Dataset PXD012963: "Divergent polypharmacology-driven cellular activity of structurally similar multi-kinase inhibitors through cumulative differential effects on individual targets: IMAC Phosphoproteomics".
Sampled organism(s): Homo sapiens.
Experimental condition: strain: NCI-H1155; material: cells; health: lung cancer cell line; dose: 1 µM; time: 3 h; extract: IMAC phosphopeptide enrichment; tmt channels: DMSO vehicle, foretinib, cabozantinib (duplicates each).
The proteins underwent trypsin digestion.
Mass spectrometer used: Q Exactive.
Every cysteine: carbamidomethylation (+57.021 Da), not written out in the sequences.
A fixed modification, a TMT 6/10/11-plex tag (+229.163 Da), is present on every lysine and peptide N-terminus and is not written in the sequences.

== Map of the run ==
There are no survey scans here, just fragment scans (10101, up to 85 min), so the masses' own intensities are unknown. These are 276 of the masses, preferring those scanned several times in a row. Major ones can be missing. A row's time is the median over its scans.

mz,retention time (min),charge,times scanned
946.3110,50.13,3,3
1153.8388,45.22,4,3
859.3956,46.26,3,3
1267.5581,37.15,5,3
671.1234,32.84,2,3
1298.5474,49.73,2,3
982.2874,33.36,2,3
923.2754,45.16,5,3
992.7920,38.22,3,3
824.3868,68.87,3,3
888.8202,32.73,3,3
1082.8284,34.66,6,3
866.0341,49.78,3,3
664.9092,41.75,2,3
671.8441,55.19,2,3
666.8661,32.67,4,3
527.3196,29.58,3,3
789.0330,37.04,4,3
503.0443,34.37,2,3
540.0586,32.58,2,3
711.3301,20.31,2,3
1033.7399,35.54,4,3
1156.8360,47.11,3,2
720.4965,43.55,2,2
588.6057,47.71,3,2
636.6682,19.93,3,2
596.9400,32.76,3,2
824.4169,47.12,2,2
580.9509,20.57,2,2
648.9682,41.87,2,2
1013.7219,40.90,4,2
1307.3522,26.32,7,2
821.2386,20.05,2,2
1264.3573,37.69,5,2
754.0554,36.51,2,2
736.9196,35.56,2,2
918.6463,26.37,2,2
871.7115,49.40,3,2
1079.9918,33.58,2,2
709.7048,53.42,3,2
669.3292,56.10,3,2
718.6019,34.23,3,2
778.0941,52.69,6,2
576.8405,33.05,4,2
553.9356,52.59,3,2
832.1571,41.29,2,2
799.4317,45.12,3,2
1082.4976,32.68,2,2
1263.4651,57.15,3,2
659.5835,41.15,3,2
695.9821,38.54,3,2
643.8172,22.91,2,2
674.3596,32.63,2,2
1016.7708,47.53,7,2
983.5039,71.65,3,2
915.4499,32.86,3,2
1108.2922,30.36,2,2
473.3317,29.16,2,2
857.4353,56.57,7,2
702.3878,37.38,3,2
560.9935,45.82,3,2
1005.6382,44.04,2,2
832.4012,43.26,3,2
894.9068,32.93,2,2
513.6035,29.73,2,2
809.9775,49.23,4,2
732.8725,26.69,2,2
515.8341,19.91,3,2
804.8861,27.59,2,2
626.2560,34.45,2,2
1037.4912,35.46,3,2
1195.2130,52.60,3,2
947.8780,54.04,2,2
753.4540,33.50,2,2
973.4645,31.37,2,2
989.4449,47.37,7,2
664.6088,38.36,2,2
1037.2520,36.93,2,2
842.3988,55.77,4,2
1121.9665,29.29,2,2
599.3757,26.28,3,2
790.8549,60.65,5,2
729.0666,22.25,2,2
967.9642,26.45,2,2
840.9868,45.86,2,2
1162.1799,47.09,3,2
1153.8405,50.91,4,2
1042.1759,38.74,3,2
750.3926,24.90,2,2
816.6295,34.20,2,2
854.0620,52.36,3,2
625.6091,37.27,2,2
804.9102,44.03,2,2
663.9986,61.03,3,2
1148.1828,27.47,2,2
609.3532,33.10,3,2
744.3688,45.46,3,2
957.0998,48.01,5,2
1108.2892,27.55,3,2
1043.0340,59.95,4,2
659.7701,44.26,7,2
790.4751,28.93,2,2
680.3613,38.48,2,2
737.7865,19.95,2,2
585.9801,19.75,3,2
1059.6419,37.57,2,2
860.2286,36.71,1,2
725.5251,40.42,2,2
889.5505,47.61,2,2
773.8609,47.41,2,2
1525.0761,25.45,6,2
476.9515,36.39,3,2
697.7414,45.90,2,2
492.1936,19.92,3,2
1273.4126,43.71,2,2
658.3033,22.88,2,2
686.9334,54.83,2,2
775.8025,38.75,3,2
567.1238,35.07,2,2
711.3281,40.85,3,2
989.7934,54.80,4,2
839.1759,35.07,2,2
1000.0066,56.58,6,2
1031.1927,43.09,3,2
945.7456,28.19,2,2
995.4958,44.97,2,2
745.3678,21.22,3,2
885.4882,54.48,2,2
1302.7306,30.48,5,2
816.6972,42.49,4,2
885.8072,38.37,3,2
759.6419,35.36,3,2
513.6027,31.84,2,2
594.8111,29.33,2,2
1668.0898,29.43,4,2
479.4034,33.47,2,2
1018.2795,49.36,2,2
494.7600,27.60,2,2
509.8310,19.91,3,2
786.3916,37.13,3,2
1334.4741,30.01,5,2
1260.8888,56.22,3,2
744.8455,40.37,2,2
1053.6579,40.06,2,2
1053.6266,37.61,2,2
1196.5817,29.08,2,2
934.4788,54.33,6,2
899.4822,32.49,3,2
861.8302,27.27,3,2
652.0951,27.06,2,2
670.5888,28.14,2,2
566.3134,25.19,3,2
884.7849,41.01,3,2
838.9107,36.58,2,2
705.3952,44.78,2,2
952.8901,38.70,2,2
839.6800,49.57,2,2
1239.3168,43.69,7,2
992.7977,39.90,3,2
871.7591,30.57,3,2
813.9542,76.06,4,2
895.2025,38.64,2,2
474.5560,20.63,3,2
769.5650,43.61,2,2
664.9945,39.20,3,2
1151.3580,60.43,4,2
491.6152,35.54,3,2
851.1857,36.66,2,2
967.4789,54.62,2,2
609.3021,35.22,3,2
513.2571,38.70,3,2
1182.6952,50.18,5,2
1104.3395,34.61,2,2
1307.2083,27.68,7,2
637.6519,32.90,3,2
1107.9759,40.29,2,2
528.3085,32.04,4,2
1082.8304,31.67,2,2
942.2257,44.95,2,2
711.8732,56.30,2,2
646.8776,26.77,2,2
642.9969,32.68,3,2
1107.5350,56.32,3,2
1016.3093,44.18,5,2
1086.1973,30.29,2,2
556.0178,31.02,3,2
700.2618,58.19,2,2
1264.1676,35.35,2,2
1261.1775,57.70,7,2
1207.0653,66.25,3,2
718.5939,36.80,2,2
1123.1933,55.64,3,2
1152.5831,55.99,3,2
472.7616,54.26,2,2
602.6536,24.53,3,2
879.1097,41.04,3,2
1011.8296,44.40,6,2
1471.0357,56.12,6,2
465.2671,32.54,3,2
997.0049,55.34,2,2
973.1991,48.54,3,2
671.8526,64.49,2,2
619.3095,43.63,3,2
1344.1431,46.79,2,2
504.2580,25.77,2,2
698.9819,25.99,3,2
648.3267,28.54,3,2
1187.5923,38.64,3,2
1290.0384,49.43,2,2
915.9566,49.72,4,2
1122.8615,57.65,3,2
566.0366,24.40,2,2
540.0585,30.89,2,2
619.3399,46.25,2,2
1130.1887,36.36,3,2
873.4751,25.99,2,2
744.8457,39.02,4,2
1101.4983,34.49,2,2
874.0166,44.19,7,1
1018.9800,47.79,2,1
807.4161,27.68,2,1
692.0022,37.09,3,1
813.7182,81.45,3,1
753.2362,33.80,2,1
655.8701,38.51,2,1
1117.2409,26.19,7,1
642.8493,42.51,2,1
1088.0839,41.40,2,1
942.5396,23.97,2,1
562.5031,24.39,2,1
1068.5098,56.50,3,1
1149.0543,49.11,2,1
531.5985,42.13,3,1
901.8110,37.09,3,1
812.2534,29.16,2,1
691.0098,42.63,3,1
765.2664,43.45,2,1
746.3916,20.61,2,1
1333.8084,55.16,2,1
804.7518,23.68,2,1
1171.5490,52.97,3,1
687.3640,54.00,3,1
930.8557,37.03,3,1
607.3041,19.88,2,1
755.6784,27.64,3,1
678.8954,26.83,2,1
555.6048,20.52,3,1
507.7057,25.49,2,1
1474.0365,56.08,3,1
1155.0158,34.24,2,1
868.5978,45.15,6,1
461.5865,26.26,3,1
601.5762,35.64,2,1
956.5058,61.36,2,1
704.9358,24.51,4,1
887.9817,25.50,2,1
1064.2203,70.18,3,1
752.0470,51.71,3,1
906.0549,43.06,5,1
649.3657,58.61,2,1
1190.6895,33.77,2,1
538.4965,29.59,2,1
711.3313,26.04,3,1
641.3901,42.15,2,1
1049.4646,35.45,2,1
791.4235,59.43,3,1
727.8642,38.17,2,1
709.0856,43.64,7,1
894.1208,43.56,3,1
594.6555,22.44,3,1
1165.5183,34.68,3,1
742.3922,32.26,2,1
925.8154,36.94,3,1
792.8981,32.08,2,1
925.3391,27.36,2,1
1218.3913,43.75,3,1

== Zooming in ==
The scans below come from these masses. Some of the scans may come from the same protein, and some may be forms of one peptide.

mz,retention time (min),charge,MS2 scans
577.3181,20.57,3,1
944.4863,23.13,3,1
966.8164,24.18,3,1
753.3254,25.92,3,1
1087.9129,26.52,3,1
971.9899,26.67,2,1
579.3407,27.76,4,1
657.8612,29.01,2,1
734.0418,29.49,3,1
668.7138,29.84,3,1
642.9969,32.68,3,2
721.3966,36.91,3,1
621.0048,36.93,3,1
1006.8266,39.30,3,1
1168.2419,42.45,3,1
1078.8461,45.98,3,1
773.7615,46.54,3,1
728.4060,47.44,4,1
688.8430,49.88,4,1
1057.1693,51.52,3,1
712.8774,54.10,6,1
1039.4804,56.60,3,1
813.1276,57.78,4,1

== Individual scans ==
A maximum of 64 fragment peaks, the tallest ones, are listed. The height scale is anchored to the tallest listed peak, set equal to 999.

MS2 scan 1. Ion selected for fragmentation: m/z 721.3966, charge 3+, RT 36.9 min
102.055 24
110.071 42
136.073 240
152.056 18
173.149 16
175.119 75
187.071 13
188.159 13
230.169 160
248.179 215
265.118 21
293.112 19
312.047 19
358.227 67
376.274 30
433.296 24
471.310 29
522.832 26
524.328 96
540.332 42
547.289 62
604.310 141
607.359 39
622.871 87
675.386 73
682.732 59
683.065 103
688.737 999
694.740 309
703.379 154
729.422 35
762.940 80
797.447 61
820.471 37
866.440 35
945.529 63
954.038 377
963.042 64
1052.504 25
Top candidate: QIS[Phospho]FKAEVNSSGK, confident, 99%
Identified fragments:
688.74 → p-H3PO4+++
230.17 → intact tag
622.87 → b7-H3PO4++
762.94 → y10++
358.23 → b1
797.45 → y11-H3PO4++
540.33 → b3-H3PO4
607.36 → y4
820.47 → y6
729.42 → b9-H3PO4++
376.27 → y1
471.31 → b2
522.83 → b5-H3PO4++
433.30 → y2
102.06 → imm. E

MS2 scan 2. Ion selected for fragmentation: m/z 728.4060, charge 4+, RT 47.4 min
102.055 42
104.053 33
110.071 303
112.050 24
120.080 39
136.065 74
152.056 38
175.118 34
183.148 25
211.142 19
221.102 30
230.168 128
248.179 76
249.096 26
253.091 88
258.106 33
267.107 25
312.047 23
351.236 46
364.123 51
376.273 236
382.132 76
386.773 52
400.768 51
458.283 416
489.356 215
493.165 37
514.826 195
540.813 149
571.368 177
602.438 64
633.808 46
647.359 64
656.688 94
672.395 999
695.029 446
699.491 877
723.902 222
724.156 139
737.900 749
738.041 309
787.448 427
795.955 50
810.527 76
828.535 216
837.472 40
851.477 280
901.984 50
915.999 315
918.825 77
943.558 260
Top candidate: KNVDLLSDMVQEHDEPILK, confident, 99%
Identified fragments:
672.40 → b8++
699.49 → y4
695.03 → b14+++
787.45 → b10++
458.28 → b4++
916.00 → b12++
738.04 → b15+++
110.07 → imm. H
851.48 → b11++
943.56 → y6
376.27 → y1
723.90 → p-H2O++++
828.54 → y5
489.36 → y2
514.83 → b5++
571.37 → b6++
540.81 → y7++
724.16 → p-H2O++++ 13C
230.17 → intact tag
656.69 → b13+++
253.09 → int(HD)
810.53 → y5-H2O
382.13 → int(EHD)
602.44 → y3
364.12 → int(EHD-H2O)
400.77 → b3++
351.24 → b2++
102.06 → imm. E
258.11 → int(QE)
104.05 → imm. M
249.10 → int(EH-H2O)
183.15 → int(PI-CO)
267.11 → int(EH)
211.14 → int(PI)

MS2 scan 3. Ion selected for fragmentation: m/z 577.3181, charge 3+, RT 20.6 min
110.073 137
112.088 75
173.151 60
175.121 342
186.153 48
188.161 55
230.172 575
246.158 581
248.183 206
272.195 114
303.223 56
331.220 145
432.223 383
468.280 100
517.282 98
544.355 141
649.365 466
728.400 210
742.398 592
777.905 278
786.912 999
Top candidate: THVEKEDGEAR as its M+1 isotope, confident, 99%
Identified fragments:
742.40 → b9++
246.16 → y2
230.17 → intact tag
649.37 → b7++
432.22 → y4
175.12 → y1
331.22 → b1
110.07 → imm. H
468.28 → b2
517.28 → y7++
112.09 → imm. R-NH3
303.22 → a1

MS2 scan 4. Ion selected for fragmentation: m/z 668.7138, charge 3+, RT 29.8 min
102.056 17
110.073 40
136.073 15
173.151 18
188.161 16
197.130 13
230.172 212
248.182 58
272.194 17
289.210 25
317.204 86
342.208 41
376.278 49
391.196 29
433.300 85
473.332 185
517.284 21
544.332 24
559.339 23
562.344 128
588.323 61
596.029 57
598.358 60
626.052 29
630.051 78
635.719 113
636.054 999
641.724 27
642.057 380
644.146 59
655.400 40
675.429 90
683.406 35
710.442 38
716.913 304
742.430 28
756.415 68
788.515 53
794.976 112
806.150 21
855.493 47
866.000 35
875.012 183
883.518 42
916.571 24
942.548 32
Top candidate: SPQLSLSPRPAS[Phospho]PK as its M+1 isotope, confident, 99%
Identified fragments:
636.05 → p-H3PO4+++ 13C
716.91 → b12-H3PO4++
230.17 → intact tag
473.33 → y2
635.72 → p-H3PO4+++
794.98 → y13-H3PO4++
317.20 → b1
598.36 → b9++
376.28 → y1
655.40 → b4
710.44 → y5-H3PO4
942.55 → b7
742.43 → b5
289.21 → a1

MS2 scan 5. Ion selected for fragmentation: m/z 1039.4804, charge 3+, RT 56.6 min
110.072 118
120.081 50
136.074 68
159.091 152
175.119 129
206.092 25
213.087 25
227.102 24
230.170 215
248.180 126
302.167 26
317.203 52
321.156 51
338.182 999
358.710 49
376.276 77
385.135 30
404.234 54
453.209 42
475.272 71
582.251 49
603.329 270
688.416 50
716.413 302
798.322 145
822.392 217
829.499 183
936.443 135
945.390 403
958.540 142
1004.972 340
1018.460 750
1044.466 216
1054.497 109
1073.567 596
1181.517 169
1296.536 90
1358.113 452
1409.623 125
Top candidate: SSAQLLEDWGM[Oxidation]EDIDHVFSEEDYR, confident, 98%
Identified fragments:
338.18 → y2
1073.57 → b8
945.39 → y7
716.41 → b5
603.33 → b4
1044.47 → y8
230.17 → intact tag
829.50 → b6
1181.52 → y9
159.09 → imm. W
798.32 → y6
958.54 → b7
175.12 → y1
1409.62 → y11
110.07 → imm. H
1296.54 → y10
475.27 → b3
136.07 → imm. Y
404.23 → b2
317.20 → b1
321.16 → y2-NH3
688.42 → a5
120.08 → imm. F
582.25 → y4
453.21 → y3

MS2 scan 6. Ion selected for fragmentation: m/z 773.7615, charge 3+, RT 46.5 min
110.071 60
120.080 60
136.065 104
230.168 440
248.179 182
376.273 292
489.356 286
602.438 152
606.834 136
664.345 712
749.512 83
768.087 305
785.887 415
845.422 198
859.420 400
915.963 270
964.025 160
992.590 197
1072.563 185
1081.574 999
Top candidate: YGEKFEDENFILK, confident, 99%
Identified fragments:
664.35 → b7++
230.17 → intact tag
785.89 → b9++
859.42 → b10++
768.09 → p-NH3+++
376.27 → y1
489.36 → y2
915.96 → b11++
992.59 → y6
964.03 → y12++
602.44 → y3
606.83 → b6++
749.51 → y4
120.08 → imm. F

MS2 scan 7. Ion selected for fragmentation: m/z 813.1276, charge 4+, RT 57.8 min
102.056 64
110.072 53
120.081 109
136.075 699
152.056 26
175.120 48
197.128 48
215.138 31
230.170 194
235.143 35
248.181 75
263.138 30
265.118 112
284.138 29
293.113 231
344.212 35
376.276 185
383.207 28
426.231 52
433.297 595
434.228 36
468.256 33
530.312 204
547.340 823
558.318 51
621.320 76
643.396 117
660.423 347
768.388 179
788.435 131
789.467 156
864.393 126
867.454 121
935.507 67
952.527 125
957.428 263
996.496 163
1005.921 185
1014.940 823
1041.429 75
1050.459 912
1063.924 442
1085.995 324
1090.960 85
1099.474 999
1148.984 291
Top candidate: NGYGFVEFEDS[Phospho]RDADDAVYELNGK as its M+1 isotope, confident, 99%
Identified fragments:
1050.46 → b17-H3PO4++
547.34 → y3
1014.94 → b16-H3PO4++
136.08 → imm. Y
433.30 → y2
1063.92 → b16++
660.42 → y4
1148.98 → b18++
957.43 → b15-H3PO4++
293.11 → int(YE)
530.31 → y3-NH3
230.17 → intact tag
376.28 → y1
768.39 → b5
996.50 → b7
789.47 → y5
864.39 → b13-H3PO4++
952.53 → y6
867.45 → b6
643.40 → y4-NH3
265.12 → int(YE-CO)
120.08 → imm. F
621.32 → b4
935.51 → y6-NH3
102.06 → imm. E
235.14 → int(VY-CO)
344.21 → b1
468.26 → y6-NH3++
263.14 → int(VY)

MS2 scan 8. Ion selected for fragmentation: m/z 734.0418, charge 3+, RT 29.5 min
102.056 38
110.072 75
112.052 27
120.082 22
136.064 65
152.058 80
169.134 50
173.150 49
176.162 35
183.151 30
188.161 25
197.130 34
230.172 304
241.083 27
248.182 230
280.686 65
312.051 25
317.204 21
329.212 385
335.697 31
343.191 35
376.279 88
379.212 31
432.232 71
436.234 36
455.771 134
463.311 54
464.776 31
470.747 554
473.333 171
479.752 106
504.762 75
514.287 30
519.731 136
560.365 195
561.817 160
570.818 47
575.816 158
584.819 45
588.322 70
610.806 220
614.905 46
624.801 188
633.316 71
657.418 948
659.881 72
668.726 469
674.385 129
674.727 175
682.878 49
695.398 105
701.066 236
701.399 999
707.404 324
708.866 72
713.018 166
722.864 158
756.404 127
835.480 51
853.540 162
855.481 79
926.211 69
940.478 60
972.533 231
Top candidate: SQS[Phospho]RSNS[Phospho]PLPVPPSK as its M+1 isotope, leaning, 75% / S[Phospho]QSRSNS[Phospho]PLPVPPSK as its M+1 isotope, doubtful, 10% / SQSRS[Phospho]NS[Phospho]PLPVPPSK as its M+1 isotope, doubtful, 5%
The peaks do not settle the modification site.
Identified fragments (first sequence):
657.42 → y4
329.21 → y4++
230.17 → intact tag
560.37 → y3
624.80 → b9-H3PO4++
853.54 → y6
722.86 → b11-H3PO4++
519.73 → b7-H3PO4++
376.28 → y1
280.69 → y3++
463.31 → y2
436.23 → b6-H3PO4++
379.21 → b5-H3PO4++
335.70 → b4-H3PO4++
514.29 → b3-H3PO4
317.20 → b1

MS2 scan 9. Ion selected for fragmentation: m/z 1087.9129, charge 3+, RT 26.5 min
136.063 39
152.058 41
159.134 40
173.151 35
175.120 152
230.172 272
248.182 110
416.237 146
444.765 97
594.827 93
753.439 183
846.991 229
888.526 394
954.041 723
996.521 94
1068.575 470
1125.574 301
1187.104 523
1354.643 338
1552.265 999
Top candidate: ADKDYHFKVDNDENEHQLSLR as its M+1 isotope, fairly confident, 90%
Identified fragments:
954.04 → b10++
1187.10 → y17++
1068.58 → b12++
888.53 → b4
1354.64 → y11
1125.57 → y9
230.17 → intact tag
846.99 → b8++
753.44 → y6
175.12 → y1
416.24 → b2
444.77 → b4++
996.52 → y8
594.83 → b6++

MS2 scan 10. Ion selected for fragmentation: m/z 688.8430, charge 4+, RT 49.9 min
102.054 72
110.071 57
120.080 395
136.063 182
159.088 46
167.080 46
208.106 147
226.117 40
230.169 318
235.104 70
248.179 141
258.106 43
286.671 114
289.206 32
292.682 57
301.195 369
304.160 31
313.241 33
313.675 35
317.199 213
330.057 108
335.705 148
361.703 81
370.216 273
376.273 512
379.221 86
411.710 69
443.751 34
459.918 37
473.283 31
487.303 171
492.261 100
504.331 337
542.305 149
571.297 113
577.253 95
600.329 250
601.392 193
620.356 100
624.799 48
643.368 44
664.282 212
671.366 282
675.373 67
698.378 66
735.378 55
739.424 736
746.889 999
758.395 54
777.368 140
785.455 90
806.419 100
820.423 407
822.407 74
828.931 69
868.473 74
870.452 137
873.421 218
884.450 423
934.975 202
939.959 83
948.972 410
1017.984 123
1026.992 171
Top candidate: SPWASDFKDFQESS[Phospho]PQK as its M+1 isotope, fairly confident, 95%
Identified fragments:
746.89 → b9++
376.27 → y1
884.45 → b11++
948.97 → b12++
820.42 → b10++
120.08 → imm. F
301.20 → y3++
504.33 → y2
230.17 → intact tag
671.37 → b4
600.33 → b3
873.42 → b6
317.20 → b1
487.30 → y2-NH3
1026.99 → b14-H3PO4++
335.71 → y4-H3PO4++
620.36 → int(DFK)
379.22 → y5-H3PO4++
939.96 → y11++
102.05 → imm. E
292.68 → y3-NH3++
735.38 → int(DFKD)
758.40 → b5
159.09 → imm. W
643.37 → a4
258.11 → int(QE)
226.12 → int(PQ)
289.21 → a1

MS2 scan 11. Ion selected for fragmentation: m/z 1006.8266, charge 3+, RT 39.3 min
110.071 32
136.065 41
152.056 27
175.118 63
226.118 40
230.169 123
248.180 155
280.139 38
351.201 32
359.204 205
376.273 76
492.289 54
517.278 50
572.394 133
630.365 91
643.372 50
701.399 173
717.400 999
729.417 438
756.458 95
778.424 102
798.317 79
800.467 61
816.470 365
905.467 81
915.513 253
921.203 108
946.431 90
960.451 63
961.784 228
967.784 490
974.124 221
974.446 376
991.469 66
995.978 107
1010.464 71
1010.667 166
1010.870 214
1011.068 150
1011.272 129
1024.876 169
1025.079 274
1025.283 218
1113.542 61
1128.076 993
Top candidate: no peptide assigned

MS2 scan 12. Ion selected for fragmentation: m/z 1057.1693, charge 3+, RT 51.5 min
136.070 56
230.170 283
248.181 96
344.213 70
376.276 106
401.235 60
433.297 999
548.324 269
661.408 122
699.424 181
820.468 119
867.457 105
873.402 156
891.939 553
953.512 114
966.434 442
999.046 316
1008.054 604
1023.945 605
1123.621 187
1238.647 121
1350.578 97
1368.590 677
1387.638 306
Top candidate: NGYGFVEFEDSRDADDAVYELN[Deamidated]GK, confident, 99%
Identified fragments:
433.30 → y2
1023.95 → b16++
891.94 → y14++
966.43 → b15++
1387.64 → b10
230.17 → intact tag
548.32 → y3
1123.62 → y8
873.40 → b13++
661.41 → y4
1238.65 → y9
953.51 → y6
376.28 → y1
867.46 → b6
344.21 → b1
401.24 → b2

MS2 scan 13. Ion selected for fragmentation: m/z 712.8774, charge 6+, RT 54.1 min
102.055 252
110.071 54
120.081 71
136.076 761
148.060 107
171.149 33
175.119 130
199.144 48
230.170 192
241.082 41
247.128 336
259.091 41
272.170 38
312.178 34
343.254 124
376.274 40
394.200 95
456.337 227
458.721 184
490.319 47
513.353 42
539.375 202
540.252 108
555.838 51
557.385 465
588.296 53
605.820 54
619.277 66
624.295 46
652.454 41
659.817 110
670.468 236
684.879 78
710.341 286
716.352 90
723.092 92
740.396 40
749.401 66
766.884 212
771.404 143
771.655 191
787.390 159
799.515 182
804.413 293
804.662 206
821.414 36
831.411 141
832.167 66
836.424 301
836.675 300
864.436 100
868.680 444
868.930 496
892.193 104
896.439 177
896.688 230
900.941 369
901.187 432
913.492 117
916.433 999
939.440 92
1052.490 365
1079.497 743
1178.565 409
Top candidate: LITLEEEMTKYKPESEELTAERITEFCHR as its M+2 isotope, confident, 99%
Identified fragments:
136.08 → imm. Y
557.39 → b3
1052.49 → y17++
710.34 → y11++
102.06 → imm. E
670.47 → b4
456.34 → b2
766.88 → y12++
539.38 → b3-H2O
230.17 → intact tag
799.52 → b5
831.41 → y13++
175.12 → y1
343.25 → b1
913.49 → b17+++
659.82 → y10++
939.44 → y15++
723.09 → b12+++
120.08 → imm. F
619.28 → y4
110.07 → imm. H
624.30 → y9++
652.45 → b4-H2O
312.18 → y2

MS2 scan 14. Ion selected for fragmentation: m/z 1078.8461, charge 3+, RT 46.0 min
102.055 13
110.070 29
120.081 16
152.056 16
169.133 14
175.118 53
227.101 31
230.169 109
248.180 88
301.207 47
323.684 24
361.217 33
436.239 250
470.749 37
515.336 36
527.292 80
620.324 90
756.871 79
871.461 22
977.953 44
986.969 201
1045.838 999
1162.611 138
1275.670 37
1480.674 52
Top candidate: ATLSSTSGLDLMSESGEGEIS[Phospho]PQREVSR as its M+2 isotope, fairly confident, 90%
Identified fragments:
436.24 → y7++
986.97 → y18-H3PO4++
1162.61 → b10
230.17 → intact tag
620.32 → y11-H3PO4++
527.29 → y9-H3PO4++
756.87 → y14-H3PO4++
175.12 → y1
301.21 → b1
470.75 → y8-H3PO4++
515.34 → b3
361.22 → y3
323.68 → y5++
102.06 → imm. E

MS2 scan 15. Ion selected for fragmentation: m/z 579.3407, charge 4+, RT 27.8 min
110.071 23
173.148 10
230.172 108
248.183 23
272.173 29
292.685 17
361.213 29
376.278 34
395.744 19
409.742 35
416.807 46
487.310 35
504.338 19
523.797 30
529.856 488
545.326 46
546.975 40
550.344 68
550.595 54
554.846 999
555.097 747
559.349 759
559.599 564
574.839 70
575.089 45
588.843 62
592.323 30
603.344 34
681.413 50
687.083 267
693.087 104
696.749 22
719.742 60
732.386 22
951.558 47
Top candidate: MLEEKS[Phospho]PEKVK, confident, 99%
Identified fragments:
554.85 → p-H3PO4++++
555.10 → p-H3PO4++++ 13C
529.86 → y5++
230.17 → intact tag
574.84 → p-H2O++++
416.81 → y3++
545.33 → b5++
575.09 → p-NH3++++
376.28 → y1
603.34 → b3
361.21 → b1
732.39 → b4

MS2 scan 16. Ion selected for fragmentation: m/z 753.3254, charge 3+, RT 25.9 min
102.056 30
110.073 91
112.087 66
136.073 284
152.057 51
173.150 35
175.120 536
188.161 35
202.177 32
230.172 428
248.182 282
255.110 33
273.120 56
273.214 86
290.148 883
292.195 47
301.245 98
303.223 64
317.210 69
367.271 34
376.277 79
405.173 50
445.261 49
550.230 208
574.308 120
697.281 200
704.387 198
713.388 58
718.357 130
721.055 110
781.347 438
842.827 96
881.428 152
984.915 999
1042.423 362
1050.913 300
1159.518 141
Top candidate: SQESGYYDRMDYEDDR, confident, 99%
Identified fragments:
984.92 → b14++
290.15 → y2
175.12 → y1
781.35 → b11++
230.17 → intact tag
1042.42 → b15++
136.07 → imm. Y
550.23 → y8++
697.28 → y5
881.43 → b6
1159.52 → b8
718.36 → b5
574.31 → b3
842.83 → y13++
112.09 → imm. R-NH3
273.12 → y2-NH3
405.17 → y3
445.26 → b2
102.06 → imm. E

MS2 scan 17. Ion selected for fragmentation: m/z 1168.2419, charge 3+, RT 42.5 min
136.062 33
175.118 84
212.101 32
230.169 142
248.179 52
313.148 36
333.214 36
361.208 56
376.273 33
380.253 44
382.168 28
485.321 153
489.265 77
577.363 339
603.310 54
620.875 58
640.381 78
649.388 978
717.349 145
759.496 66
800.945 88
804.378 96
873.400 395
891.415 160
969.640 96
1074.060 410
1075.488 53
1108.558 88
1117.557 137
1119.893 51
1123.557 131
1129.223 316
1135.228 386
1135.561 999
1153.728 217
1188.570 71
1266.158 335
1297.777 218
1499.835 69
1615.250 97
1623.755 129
Top candidate: MQNNSSPSIS[Phospho]PNTSFTSDGSPSPLGGIKR as its M+1 isotope, confident, 98%
Identified fragments:
1135.56 → p-H3PO4+++ 13C
649.39 → y11++
1074.06 → y19++
873.40 → b6-H2O
1135.23 → p-H3PO4+++
577.36 → y9++
1297.78 → y11
1153.73 → y9
891.42 → b6
485.32 → y7++
717.35 → b4
230.17 → intact tag
969.64 → y7
804.38 → b5
1108.56 → y20-H3PO4++
800.95 → y14++
175.12 → y1
640.38 → y11-H2O++
489.27 → b2
1188.57 → b9
1499.84 → y13
759.50 → y5
620.88 → y10++
361.21 → b1
603.31 → b3
1075.49 → b8
380.25 → y5++
333.21 → a1
313.15 → int(PNT)
212.10 → int(PN)

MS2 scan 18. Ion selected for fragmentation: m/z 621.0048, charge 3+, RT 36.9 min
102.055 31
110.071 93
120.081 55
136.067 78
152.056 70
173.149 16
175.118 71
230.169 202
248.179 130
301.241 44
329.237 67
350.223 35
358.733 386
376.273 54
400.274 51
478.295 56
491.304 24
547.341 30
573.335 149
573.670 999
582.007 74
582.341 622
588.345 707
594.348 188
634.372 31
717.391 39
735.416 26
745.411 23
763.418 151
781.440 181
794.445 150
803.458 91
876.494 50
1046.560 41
Top candidate: VAFSEITS[Phospho]PSKR as its M+1 isotope, fairly confident, 85% / VAFSEIT[Phospho]SPSKR as its M+1 isotope, doubtful, 5%
The peaks do not settle the modification site.
Identified fragments (first sequence):
358.73 → y4++
230.17 → intact tag
763.42 → b5
175.12 → y1
329.24 → b1
120.08 → imm. F
400.27 → b2
876.49 → b6
301.24 → a1
1046.56 → b8-H3PO4
717.39 → y11-H3PO4++
350.22 → y4-NH3++
102.06 → imm. E
634.37 → b4
547.34 → b3
735.42 → a5
745.41 → b5-H2O

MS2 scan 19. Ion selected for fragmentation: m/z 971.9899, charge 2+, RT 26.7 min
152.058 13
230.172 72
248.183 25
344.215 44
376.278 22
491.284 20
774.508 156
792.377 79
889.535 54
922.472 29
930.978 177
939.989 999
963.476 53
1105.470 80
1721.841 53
Top candidate: NFGEDM[Oxidation]DDERLK, confident, 99%
Identified fragments:
939.99 → p-CH4SO++
774.51 → y4
1105.47 → b8-CH4SO
792.38 → b5
230.17 → intact tag
889.54 → y5
963.48 → p-NH3++
344.22 → b1
376.28 → y1
491.28 → b2

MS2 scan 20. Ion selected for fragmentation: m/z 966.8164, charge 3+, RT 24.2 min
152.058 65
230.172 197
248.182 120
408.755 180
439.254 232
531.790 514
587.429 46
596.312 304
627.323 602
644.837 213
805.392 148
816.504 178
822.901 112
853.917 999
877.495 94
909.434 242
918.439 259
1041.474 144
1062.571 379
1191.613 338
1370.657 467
Top candidate: KNDMDEPPSGDFGGDEEKSR as its M+1 isotope, fairly confident, 90%
Identified fragments:
853.92 → y14++
627.32 → y9++
531.79 → b5++
1062.57 → b5
1191.61 → b6
596.31 → b6++
918.44 → y15++
909.43 → y15-H2O++
439.25 → y5++
644.84 → b7++
230.17 → intact tag
408.76 → b3++
816.50 → b3
805.39 → y13++
1041.47 → y17++
822.90 → b11++
877.50 → y5
587.43 → b1

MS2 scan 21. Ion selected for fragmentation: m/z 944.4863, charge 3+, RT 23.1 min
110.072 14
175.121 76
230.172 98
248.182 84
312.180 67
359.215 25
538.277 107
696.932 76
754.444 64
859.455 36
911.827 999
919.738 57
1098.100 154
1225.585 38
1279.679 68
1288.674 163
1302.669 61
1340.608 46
Top candidate: ETGLSYTEDDKKAS[Phospho]PEHR as its M+1 isotope, fairly confident, 90%
Identified fragments:
1098.10 → b14-H3PO4++
538.28 → y4
230.17 → intact tag
175.12 → y1
696.93 → y8-H3PO4++
1279.68 → b17-H3PO4++
312.18 → y2
754.44 → y9-H3PO4++
1340.61 → b10
1225.59 → b9
359.22 → b1
110.07 → imm. H

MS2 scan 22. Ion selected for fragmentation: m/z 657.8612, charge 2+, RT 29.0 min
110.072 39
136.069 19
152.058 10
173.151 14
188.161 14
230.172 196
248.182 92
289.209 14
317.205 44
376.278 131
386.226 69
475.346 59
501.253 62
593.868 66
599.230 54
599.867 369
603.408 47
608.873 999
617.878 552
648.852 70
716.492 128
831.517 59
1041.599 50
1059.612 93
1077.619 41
Top candidate: SS[Phospho]DLINK, fairly confident, 95%
Identified fragments:
608.87 → p-H3PO4++
230.17 → intact tag
376.28 → y1
716.49 → y4
648.85 → p-H2O++
386.23 → b2-H3PO4
501.25 → b3-H3PO4
831.52 → y5
599.23 → b3
603.41 → y3
317.21 → b1
289.21 → a1

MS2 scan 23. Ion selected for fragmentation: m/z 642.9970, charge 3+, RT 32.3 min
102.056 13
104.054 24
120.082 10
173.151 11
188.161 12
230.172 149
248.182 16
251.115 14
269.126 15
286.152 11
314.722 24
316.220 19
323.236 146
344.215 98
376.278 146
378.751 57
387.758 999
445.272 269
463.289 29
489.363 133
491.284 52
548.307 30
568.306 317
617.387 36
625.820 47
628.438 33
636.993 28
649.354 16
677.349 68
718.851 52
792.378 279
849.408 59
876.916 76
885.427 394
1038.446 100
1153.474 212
Against scan 19, this peptide measures about 16.00 Da lighter. Shared peaks include that scan's b1, b2, b5 and y1.
Top candidate: NFGEDMDDERLK, confident, 99%
Identified fragments:
387.76 → y4++
568.31 → y7++
792.38 → b5
445.27 → y5++
1153.47 → b8
230.17 → intact tag
323.24 → y3++
376.28 → y1
489.36 → y2
1038.45 → b7
344.22 → b1
677.35 → b4
378.75 → y4-H2O++
718.85 → y10++
491.28 → b2
625.82 → y8++
628.44 → y3-NH3
548.31 → b3
463.29 → a2
636.99 → p-H2O+++
104.05 → imm. M
314.72 → y3-NH3++
316.22 → a1
649.35 → a4
102.06 → imm. E
286.15 → int(ER)
120.08 → imm. F

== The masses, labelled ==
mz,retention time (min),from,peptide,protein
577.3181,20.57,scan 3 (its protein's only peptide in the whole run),THVEKEDGEAR as its M+1 isotope,SNW1 (rests on one peptide)
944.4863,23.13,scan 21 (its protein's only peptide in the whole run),ETGLSYTEDDKKAS[Phospho]PEHR as its M+1 isotope,ORC1 (rests on one peptide)
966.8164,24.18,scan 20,KNDMDEPPSGDFGGDEEKSR as its M+1 isotope,CHD4
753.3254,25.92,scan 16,SQESGYYDRMDYEDDR,MATR3
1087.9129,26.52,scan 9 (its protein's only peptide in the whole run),ADKDYHFKVDNDENEHQLSLR as its M+1 isotope,NPM1 (rests on one peptide)
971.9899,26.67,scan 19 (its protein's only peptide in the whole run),NFGEDM[Oxidation]DDERLK,PABPC1 (or a close relative) (rests on one peptide)
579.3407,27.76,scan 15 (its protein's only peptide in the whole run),MLEEKS[Phospho]PEKVK,MAP1A (rests on one peptide)
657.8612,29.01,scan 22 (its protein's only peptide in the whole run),SS[Phospho]DLINK,KIAA1549 (rests on one peptide)
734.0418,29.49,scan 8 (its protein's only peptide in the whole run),SQS[Phospho]RSNS[Phospho]PLPVPPSK as its M+1 isotope (site uncertain),SRSF6 (rests on one peptide)
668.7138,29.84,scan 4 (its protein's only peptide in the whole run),SPQLSLSPRPAS[Phospho]PK as its M+1 isotope,WIZ (rests on one peptide)
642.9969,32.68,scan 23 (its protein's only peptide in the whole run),NFGEDMDDERLK,PABPC1 (or a close relative) (rests on one peptide)
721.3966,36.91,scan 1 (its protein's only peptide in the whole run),QIS[Phospho]FKAEVNSSGK,UBE2J1 (rests on one peptide)
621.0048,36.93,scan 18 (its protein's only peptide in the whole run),VAFSEITS[Phospho]PSKR as its M+1 isotope (site uncertain),ORC1 (rests on one peptide)
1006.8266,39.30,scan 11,unknown,-
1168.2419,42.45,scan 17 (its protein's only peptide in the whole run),MQNNSSPSIS[Phospho]PNTSFTSDGSPSPLGGIKR as its M+1 isotope,XRN2 (rests on one peptide)
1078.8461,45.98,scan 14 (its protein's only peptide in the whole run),ATLSSTSGLDLMSESGEGEIS[Phospho]PQREVSR as its M+2 isotope,LMO7 (rests on one peptide)
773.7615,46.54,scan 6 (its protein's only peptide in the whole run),YGEKFEDENFILK,PPIA (rests on one peptide)
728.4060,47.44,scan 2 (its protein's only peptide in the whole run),KNVDLLSDMVQEHDEPILK,NAP1L1 (rests on one peptide)
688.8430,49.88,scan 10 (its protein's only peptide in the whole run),SPWASDFKDFQESS[Phospho]PQK as its M+1 isotope,MAP1A (rests on one peptide)
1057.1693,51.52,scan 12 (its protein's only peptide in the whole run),NGYGFVEFEDSRDADDAVYELN[Deamidated]GK,SRSF6 (rests on one peptide)
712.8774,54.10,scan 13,LITLEEEMTKYKPESEELTAERITEFCHR as its M+2 isotope,P4HB
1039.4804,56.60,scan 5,SSAQLLEDWGM[Oxidation]EDIDHVFSEEDYR,CHD4
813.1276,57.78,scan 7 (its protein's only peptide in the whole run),NGYGFVEFEDS[Phospho]RDADDAVYELNGK as its M+1 isotope,SRSF6 (rests on one peptide)

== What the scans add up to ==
- Scans 5 and 20: 2 peptides of Chromodomain-helicase-DNA-binding protein 4 (CHD4, Q14839). These scans cover residues 150-173 and 577-596 of its 1912 residues.
- Scans 7, 8 and 12: 2 peptides of Serine/arginine-rich splicing factor 6 (SRSF6, Q13247). These scans cover residues 35-58 and 297-311 of its 344 residues.
- Scans 10 and 15: 2 peptides of Microtubule-associated protein 1A (MAP1A, P78559). These scans cover residues 1595-1605 and 1749-1765 of its 2803 residues.
- Scans 18 and 21: 2 peptides of Origin recognition complex subunit 1 (ORC1, Q13415). These scans cover residues 266-277 and 298-315 of its 861 residues.